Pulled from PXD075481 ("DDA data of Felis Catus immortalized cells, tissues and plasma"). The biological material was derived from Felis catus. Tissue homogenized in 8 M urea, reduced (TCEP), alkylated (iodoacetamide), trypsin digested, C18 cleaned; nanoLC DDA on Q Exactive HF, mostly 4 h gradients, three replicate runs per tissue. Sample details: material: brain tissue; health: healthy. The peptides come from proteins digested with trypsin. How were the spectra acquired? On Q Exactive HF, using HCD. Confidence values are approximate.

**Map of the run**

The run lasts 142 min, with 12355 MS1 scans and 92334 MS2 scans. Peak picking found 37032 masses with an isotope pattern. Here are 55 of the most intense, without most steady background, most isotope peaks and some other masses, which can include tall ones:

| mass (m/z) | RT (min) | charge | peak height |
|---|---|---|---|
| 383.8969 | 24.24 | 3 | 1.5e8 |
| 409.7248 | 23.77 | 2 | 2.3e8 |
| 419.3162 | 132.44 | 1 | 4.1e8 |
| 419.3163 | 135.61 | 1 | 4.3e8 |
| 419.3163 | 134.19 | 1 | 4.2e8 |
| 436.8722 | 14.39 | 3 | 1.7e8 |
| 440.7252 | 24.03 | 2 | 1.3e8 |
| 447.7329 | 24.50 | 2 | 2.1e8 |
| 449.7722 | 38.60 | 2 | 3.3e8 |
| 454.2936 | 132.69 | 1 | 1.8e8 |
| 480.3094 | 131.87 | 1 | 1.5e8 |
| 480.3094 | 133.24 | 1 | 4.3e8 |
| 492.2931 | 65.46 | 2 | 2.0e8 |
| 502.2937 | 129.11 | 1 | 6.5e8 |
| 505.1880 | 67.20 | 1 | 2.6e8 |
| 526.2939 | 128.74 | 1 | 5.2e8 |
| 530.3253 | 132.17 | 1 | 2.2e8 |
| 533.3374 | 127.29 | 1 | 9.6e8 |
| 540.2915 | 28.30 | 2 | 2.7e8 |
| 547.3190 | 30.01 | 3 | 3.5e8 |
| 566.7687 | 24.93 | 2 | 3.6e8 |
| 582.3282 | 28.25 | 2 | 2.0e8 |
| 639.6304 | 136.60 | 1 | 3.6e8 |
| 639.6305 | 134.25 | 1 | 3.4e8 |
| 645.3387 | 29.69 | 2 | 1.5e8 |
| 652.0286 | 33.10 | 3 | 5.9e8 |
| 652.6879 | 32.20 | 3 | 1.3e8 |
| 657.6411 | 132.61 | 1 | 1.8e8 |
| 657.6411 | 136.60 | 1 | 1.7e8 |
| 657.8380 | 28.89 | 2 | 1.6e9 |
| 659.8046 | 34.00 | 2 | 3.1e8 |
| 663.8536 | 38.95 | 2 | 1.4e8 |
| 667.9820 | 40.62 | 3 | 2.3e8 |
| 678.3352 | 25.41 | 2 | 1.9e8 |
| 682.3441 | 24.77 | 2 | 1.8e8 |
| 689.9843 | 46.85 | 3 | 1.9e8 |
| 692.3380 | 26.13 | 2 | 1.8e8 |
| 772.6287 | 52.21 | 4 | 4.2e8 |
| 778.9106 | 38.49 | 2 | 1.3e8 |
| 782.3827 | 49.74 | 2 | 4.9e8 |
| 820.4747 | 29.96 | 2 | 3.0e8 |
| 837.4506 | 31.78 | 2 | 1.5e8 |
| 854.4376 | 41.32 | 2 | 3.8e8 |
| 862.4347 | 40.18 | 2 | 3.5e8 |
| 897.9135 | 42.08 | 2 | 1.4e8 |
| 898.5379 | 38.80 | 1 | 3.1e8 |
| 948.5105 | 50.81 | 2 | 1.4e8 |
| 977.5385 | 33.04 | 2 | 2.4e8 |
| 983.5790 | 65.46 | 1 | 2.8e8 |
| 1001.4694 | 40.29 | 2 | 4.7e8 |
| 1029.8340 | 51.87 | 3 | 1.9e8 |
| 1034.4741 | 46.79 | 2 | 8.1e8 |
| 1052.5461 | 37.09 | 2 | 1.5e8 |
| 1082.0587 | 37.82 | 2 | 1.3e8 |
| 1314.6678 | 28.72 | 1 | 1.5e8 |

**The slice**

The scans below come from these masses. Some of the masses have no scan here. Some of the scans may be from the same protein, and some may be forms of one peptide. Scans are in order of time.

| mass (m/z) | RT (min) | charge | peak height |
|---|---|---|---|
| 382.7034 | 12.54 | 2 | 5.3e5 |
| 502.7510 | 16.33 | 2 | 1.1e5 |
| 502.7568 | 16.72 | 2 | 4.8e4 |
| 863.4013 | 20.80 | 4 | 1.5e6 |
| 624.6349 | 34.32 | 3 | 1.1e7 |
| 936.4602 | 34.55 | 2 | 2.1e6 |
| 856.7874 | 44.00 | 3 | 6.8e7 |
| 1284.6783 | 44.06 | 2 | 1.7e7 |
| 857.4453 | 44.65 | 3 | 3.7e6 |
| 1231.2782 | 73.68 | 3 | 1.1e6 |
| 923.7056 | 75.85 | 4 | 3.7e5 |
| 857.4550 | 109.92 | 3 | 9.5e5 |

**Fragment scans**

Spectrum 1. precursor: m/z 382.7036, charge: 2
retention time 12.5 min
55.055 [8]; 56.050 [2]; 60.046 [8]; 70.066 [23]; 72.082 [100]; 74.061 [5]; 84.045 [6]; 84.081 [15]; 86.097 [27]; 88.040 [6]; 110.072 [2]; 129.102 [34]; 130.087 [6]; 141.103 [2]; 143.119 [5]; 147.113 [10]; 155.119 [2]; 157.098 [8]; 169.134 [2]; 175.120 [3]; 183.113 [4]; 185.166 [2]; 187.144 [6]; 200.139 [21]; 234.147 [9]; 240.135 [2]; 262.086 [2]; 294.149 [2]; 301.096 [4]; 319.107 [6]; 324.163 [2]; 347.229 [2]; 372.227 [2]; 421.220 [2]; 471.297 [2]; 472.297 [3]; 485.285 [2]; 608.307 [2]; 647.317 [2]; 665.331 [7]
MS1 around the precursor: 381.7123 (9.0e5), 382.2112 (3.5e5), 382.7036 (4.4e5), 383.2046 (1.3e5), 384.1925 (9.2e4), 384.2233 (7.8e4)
Peak annotations: 147.11 y1+ +K, 234.15 y2+ +S, 347.23 y3+ +L, 608.31 y5+ +TC[+57.0215], 665.33 y6+ +G, 157.10 b2+ +VG, 130.09 y1-NH3+, 647.32 y6-H2O+, 324.16 y6-H2O++, 240.14 b3-H2O+, 129.10 a2+, 262.09 int TC[+57.0215], 301.10 int GTC[+57.0215]-H2O, 319.11 int GTC[+57.0215], 60.05 immonium S, 72.08 immonium V, 74.06 immonium T, 84.08 immonium K-NH3, 86.10 immonium L/I
Best candidate: VGTC[+57.0215]LSK (prob. 99%)
Protein: Ig-like domain-containing protein (AGER, A0ABI8A6S2)

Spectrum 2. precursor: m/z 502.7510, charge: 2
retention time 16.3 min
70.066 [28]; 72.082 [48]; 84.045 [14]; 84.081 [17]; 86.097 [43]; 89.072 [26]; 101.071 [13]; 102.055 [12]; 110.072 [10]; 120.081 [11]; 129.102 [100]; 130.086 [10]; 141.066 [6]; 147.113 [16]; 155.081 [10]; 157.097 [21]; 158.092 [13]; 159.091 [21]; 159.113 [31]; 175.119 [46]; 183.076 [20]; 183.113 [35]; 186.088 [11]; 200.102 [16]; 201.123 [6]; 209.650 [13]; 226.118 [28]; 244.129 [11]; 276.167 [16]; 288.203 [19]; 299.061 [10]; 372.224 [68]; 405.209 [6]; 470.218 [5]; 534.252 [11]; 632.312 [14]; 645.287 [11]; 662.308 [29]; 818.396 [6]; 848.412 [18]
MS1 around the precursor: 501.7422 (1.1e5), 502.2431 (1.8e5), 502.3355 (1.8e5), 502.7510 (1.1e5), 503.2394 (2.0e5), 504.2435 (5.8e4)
Peak annotations: 175.12 y1+ +R, 276.17 y2+ +T, 405.21 y3+ +E, 534.25 y4+ +E, 662.31 y5+ +Q, 848.41 y7+ +SV, 157.10 b2+ +GV, 244.13 b3+ +S, 158.09 y1-NH3+, 645.29 y5-NH3+, 226.12 b3-H2O+, 129.10 a2+, 72.08 immonium V, 84.05 immonium E-H2O, 101.07 immonium Q, 102.06 immonium E
Best candidate: GVSVQEETR (prob. 99%)
Protein: Ig-like domain-containing protein (AGER, A0ABI8A6S2)

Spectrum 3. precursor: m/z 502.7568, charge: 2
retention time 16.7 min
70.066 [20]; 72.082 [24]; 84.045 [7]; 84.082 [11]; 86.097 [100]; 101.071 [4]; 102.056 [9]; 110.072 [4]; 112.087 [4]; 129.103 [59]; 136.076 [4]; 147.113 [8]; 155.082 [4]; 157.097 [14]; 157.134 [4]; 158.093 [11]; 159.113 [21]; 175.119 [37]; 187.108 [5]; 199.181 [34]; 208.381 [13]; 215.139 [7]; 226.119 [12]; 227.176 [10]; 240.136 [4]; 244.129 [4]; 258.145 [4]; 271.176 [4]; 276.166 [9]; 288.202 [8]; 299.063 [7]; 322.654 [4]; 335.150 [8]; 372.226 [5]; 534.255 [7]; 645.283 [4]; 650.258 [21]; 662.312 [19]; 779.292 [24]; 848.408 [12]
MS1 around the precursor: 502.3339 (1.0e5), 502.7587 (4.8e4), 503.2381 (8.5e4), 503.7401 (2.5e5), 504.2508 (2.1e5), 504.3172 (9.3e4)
Same precursor as scan 2 and at about the same time. The peaks in common include that scan's b2+, b3+, y1+, y2+, y4+, y5+ and y7+.
Peak annotations: 175.12 y1+ +R, 276.17 y2+ +T, 534.26 y4+ +EE, 662.31 y5+ +Q, 848.41 y7+ +SV, 157.10 b2+ +GV, 244.13 b3+ +S, 158.09 y1-NH3+, 645.28 y5-NH3+, 322.65 y5-H2O++, 226.12 b3-H2O+, 129.10 a2+, 72.08 immonium V, 84.05 immonium E-H2O, 101.07 immonium Q, 102.06 immonium E, 112.09 immonium R-NH3
Best candidate: GVSVQEETR (prob. 99%)
Protein: Ig-like domain-containing protein (AGER, A0ABI8A6S2)

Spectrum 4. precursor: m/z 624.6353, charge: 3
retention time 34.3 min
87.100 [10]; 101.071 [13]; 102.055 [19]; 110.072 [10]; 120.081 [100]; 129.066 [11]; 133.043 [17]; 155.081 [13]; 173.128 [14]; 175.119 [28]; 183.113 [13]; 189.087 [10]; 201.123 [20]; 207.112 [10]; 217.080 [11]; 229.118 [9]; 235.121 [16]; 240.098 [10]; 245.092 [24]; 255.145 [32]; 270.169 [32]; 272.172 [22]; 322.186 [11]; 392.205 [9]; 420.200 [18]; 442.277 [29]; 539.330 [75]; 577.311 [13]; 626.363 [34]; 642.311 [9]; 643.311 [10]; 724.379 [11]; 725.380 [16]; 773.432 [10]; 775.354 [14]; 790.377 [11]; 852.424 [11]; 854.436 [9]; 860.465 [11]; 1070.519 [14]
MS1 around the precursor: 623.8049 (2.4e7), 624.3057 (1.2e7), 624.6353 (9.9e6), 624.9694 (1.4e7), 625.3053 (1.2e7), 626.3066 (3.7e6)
Peak annotations: 175.12 y1+ +R, 272.17 y2+ +P, 442.28 y4+ +GL, 539.33 y5+ +P, 270.17 y5++, 626.36 y6+ +S, 773.43 y7+ +F, 860.47 y8+ +S, 420.20 b5+, 255.15 y2-NH3+, 392.21 a5+, 101.07 int GA-CO, 129.07 int GA, 155.08 int PG, 235.12 int PH, 110.07 immonium H, 120.08 immonium F, 133.04 immonium C(cam)
Best candidate: GGAPHPTFSC[+57.0215]SFSPGLPR (prob. 90%)
Protein: Ig-like domain-containing protein (AGER, A0ABI8A6S2)

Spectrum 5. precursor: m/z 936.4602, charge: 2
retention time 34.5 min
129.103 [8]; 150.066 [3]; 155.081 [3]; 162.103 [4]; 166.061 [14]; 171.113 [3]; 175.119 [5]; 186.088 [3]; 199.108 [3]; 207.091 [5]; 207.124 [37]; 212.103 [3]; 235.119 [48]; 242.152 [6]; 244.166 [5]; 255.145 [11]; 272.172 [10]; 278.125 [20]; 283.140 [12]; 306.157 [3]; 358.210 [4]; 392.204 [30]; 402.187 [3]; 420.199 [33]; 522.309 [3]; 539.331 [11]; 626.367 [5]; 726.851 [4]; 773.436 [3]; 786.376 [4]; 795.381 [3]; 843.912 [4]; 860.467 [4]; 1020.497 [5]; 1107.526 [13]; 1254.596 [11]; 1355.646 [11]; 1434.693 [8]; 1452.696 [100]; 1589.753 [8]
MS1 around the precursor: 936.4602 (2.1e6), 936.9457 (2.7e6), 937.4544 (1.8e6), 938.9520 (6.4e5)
Same neutral mass as scan 4, in a different charge state and at about the same time. Shared peaks include that scan's b5+, y1+, y2+, y5+, y6+, y7+ and y8+.
Peak annotations: 175.12 y1+ +R, 272.17 y2+ +P, 539.33 y5+ +PGL, 626.37 y6+ +S, 773.44 y7+ +F, 860.47 y8+ +S, 1020.50 y9+ +C[+57.0215], 1107.53 y10+ +S, 1254.60 y11+ +F, 1355.65 y12+ +T, 1452.70 y13+ +P, 726.85 y13++, 1589.75 y14+ +H, 795.38 y14++, 843.91 y15++ +P, 186.09 b3+ +GGA, 283.14 b4+ +P, 420.20 b5+ +H, 255.15 y2-NH3+, 522.31 y5-NH3+, 1434.69 y13-H2O+, 786.38 y14-H2O++, 402.19 b5-H2O+, 392.20 a5+, 155.08 int PG, 171.11 int GL, 199.11 int PT, 207.12 int PH-CO, 235.12 int PH, 306.16 int APH
Best candidate: GGAPHPTFSC[+57.0215]SFSPGLPR (prob. 99%)
Protein: Ig-like domain-containing protein (AGER, A0ABI8A6S2)

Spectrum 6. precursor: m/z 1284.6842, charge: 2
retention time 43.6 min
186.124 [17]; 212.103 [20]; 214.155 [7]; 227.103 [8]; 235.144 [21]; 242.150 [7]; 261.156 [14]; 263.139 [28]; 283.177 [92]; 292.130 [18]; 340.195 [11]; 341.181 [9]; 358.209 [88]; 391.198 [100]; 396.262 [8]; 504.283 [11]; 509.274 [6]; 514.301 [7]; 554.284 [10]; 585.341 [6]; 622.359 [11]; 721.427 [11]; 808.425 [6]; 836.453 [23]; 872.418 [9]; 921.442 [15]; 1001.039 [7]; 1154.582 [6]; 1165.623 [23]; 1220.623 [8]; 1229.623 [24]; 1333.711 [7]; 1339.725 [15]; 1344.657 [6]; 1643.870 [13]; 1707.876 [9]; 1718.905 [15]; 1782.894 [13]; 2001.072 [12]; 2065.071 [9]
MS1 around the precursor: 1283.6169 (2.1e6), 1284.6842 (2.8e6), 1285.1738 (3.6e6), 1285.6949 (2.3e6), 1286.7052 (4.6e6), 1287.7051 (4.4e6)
Peak annotations: 261.16 y2+ +NK, 358.21 y3+ +P, 514.30 y5+ +GV, 585.34 y6+ +A, 1229.62 y12+, 1344.66 y13+ +D, 1782.89 y17+, 2065.07 y20+ +PGK, 263.14 b2+ +VY, 391.20 b3+ +Q, 504.28 b4+ +I, 1339.73 b12+, 341.18 y3-NH3+, 1165.62 y12-CH4SO+, 1718.91 y17-CH4SO+, 2001.07 y20-CH4SO+, 235.14 a2+, 186.12 int GK, 212.10 int PN, 214.16 int QI-CO, 227.10 int PE, 242.15 int QI, 283.18 int PGK, 292.13 int YQ, 396.26 int IPGK, 509.27 int PGKPE, 554.28 int PEIVD, 622.36 int PGKPEI
Best candidate: VYQIPGKPEIVDPASELM[+15.9949]AGVPNK (prob. 90%)
Protein: Ig-like domain-containing protein (AGER, A0ABI8A6S2)

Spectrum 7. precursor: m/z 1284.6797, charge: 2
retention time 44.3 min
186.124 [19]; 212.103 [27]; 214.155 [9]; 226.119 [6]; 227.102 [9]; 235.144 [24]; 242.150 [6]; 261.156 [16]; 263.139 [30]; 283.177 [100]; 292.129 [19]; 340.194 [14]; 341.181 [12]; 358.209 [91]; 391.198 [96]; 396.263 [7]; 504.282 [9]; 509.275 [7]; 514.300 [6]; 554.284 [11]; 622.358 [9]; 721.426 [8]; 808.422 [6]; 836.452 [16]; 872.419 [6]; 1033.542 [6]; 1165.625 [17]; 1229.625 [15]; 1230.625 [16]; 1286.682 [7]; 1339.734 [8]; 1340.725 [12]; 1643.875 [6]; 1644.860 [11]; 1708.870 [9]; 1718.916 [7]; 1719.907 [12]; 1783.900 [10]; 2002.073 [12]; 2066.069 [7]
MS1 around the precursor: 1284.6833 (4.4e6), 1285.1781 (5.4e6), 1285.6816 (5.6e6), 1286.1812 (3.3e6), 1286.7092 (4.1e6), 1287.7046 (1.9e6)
The same precursor as scan 6. The peaks in common include scan 6's b2+, b3+, b4+, b12+, y2+, y3+, y5+ and y12+.
Peak annotations: 261.16 y2+ +NK, 358.21 y3+ +P, 514.30 y5+ +GV, 1229.63 y12+, 263.14 b2+ +VY, 391.20 b3+ +Q, 504.28 b4+ +I, 1339.73 b12+, 341.18 y3-NH3+, 1165.63 y12-CH4SO+, 235.14 a2+, 186.12 int GK, 212.10 int PN, 214.16 int QI-CO, 227.10 int PE, 242.15 int QI, 283.18 int PGK, 292.13 int YQ, 396.26 int IPGK, 509.28 int PGKPE, 554.28 int PEIVD, 622.36 int PGKPEI, 1230.63 y12+ isotope
Best candidate: VYQIPGKPEIVDPASELM[+15.9949]AGVPNK (prob. 90%)
Protein: Ig-like domain-containing protein (AGER, A0ABI8A6S2)

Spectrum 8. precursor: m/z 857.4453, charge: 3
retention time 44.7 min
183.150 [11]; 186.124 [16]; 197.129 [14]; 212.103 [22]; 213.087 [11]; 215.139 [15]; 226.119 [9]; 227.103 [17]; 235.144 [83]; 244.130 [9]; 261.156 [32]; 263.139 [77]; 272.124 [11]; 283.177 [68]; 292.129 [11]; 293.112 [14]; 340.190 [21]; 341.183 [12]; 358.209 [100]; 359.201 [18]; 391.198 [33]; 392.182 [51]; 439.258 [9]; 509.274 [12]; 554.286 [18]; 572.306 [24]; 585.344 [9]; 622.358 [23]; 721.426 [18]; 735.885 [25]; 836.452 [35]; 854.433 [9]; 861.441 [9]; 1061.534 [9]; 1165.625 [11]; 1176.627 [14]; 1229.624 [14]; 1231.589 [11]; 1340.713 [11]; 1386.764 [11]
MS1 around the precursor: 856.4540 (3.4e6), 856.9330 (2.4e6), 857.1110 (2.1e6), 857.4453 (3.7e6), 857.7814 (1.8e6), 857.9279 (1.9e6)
Peak annotations: 261.16 y2+ +NK, 358.21 y3+ +P, 1061.53 y10+, 1229.62 y12+ +PA, 263.14 b2+ +VY, 392.18 b3+ +Q[+0.9840], 1340.71 b12+, 244.13 y2-NH3+, 341.18 y3-NH3+, 1165.63 y12-CH4SO+, 854.43 b16-NH3++, 235.14 a2+, 186.12 int GK, 197.13 int VP, 212.10 int PN, 213.09 int DP, 227.10 int PE, 283.18 int PGK, 293.11 int YQ[+0.9840], 340.19 int Q[+0.9840]IP, 439.26 int PEIV, 509.27 int PGKPE, 554.29 int PEIVD, 622.36 int PGKPEI
Best candidate: VYQ[+0.9840]IPGKPEIVDPASELM[+15.9949]AGVPNK as its M+1 isotope (prob. 85%) or none of these (prob. 15%)
Protein: Ig-like domain-containing protein (AGER, A0ABI8A6S2)

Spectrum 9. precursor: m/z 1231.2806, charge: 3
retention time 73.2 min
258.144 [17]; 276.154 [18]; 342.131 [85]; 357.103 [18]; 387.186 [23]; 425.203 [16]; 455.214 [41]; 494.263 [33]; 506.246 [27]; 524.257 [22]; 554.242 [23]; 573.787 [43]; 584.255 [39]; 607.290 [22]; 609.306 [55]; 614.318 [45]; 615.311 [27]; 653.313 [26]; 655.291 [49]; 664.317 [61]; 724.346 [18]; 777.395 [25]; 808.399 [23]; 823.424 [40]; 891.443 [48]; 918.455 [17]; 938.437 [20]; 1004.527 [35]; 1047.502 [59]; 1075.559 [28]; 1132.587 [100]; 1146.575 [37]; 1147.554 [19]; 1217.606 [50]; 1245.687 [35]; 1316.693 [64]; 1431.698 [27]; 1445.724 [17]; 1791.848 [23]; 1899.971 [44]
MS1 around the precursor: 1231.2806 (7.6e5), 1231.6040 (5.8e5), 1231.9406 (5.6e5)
Peak annotations: 276.15 y2+ +EK, 506.25 y4+ +TE, 607.29 y5+ +T, 664.32 y6+ +G, 777.40 y7+ +L, 891.44 y8+ +N, 1004.53 y9+ +L, 1075.56 y10+ +A, 1132.59 y11+ +G, 1245.69 y12+ +L, 1445.72 y14+ +EA, 1899.97 y18+, 494.26 b5+, 918.46 b9+, 1047.50 b10+ +E, 1146.58 b11+ +V, 1217.61 b12+ +A, 1316.69 b13+ +V, 1431.70 b14+ +D, 1791.85 b18+, 258.14 y2-H2O+, 387.19 y3-H2O+, 342.13 int PDE, 425.20 int EPPT, 455.21 int PDEL, 584.26 int PDELE, 653.31 int PPTEEV, 655.29 int PDELEA
Best candidate: VPAPEPPTEEVAVDTTSAPDELEALGALNLGTTEEK as its M+1 isotope (prob. 99%)
Protein: SH3 domain-containing protein (NCKIPSD, A0ABI8A9V0)

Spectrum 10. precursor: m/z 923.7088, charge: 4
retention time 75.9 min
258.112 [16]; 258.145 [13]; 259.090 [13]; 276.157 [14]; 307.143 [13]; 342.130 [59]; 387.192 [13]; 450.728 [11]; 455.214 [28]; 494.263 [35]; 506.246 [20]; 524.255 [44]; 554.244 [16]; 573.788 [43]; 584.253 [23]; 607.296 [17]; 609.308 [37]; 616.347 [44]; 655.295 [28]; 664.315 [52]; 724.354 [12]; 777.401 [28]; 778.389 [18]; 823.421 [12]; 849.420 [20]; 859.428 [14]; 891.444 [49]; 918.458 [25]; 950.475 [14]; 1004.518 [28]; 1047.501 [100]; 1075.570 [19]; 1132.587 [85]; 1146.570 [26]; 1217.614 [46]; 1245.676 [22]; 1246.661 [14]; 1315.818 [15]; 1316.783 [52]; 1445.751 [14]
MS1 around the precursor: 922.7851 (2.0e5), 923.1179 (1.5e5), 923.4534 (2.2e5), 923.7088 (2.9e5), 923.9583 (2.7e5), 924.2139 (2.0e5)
Peak annotations: 276.16 y2+ +EK, 506.25 y4+ +TE, 607.30 y5+ +T, 664.32 y6+ +G, 777.40 y7+ +L, 891.44 y8+ +N, 1004.52 y9+ +L, 1075.57 y10+ +A, 1132.59 y11+ +G, 1245.68 y12+ +L, 1445.75 y14+ +EA, 950.48 y18++, 494.26 b5+, 918.46 b9+, 1047.50 b10+ +E, 1146.57 b11+ +V, 1217.61 b12+ +A, 258.15 y2-H2O+, 387.19 y3-H2O+, 342.13 int PDE, 455.21 int PDEL, 554.24 int PPTEE, 655.30 int PDELEA
Best candidate: VPAPEPPTEEVAVDTTSAPDELEALGALNLGTTEEK as its M+1 isotope (prob. 90%)
Protein: SH3 domain-containing protein (NCKIPSD, A0ABI8A9V0)

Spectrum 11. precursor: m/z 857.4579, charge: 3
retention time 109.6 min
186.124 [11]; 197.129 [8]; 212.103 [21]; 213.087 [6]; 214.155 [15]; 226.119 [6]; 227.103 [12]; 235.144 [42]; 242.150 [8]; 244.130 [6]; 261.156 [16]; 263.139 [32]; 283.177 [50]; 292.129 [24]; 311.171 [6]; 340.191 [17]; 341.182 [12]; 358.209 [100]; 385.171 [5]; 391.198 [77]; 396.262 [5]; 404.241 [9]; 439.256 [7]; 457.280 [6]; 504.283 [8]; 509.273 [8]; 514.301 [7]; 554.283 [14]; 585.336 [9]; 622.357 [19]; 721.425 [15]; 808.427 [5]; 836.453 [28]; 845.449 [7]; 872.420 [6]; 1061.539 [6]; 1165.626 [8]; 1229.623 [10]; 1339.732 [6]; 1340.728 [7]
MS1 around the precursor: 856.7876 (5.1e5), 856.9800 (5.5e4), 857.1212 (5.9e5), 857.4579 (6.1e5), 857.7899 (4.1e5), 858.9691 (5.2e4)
Peak annotations: 261.16 y2+ +NK, 358.21 y3+ +P, 457.28 y4+ +V, 514.30 y5+ +G, 585.34 y6+ +A, 845.45 y8+ +LM[+15.9949], 1061.54 y10+ +SE, 1229.62 y12+ +PA, 263.14 b2+ +VY, 391.20 b3+ +Q, 504.28 b4+ +I, 1339.73 b12+, 244.13 y2-NH3+, 341.18 y3-NH3+, 1165.63 y12-CH4SO+, 235.14 a2+, 186.12 int GK, 197.13 int VP, 212.10 int PN, 213.09 int DP, 214.16 int QI-CO, 227.10 int PE, 242.15 int QI, 283.18 int PGK, 292.13 int YQ, 311.17 int VPN, 385.17 int PASE, 396.26 int IPGK, 439.26 int PEIV, 509.27 int PGKPE, 554.28 int PEIVD, 622.36 int PGKPEI, 1340.73 b12+ isotope
Best candidate: VYQIPGKPEIVDPASELM[+15.9949]AGVPNK as its M+2 isotope (prob. 90%)
Protein: Ig-like domain-containing protein (AGER, A0ABI8A6S2)

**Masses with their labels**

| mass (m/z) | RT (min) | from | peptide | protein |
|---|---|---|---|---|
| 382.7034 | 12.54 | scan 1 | VGTC[+57.0215]LSK | AGER |
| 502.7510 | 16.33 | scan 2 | GVSVQEETR | AGER |
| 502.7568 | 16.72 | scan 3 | GVSVQEETR | AGER |
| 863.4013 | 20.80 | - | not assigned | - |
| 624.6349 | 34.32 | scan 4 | GGAPHPTFSC[+57.0215]SFSPGLPR | AGER |
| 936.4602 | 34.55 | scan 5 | GGAPHPTFSC[+57.0215]SFSPGLPR | AGER |
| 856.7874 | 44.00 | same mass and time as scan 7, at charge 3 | VYQIPGKPEIVDPASELM[+15.9949]AGVPNK | AGER |
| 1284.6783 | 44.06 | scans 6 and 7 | VYQIPGKPEIVDPASELM[+15.9949]AGVPNK | AGER |
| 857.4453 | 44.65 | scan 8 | VYQ[+0.9840]IPGKPEIVDPASELM[+15.9949]AGVPNK as its M+1 isotope | AGER |
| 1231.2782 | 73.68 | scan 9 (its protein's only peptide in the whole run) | VPAPEPPTEEVAVDTTSAPDELEALGALNLGTTEEK as its M+1 isotope | NCKIPSD (rests on one peptide) |
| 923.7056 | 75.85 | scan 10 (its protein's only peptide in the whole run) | VPAPEPPTEEVAVDTTSAPDELEALGALNLGTTEEK as its M+1 isotope | NCKIPSD (rests on one peptide) |
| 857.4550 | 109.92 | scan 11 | VYQIPGKPEIVDPASELM[+15.9949]AGVPNK as its M+2 isotope | AGER |

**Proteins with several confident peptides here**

- Scans 1, 2, 3, 4, 5, 6, 7, 8 and 11: 4 peptides of Ig-like domain-containing protein (AGER, A0ABI8A6S2). These scans cover residues 205-235, 258-266 and 287-304 of its 492 residues.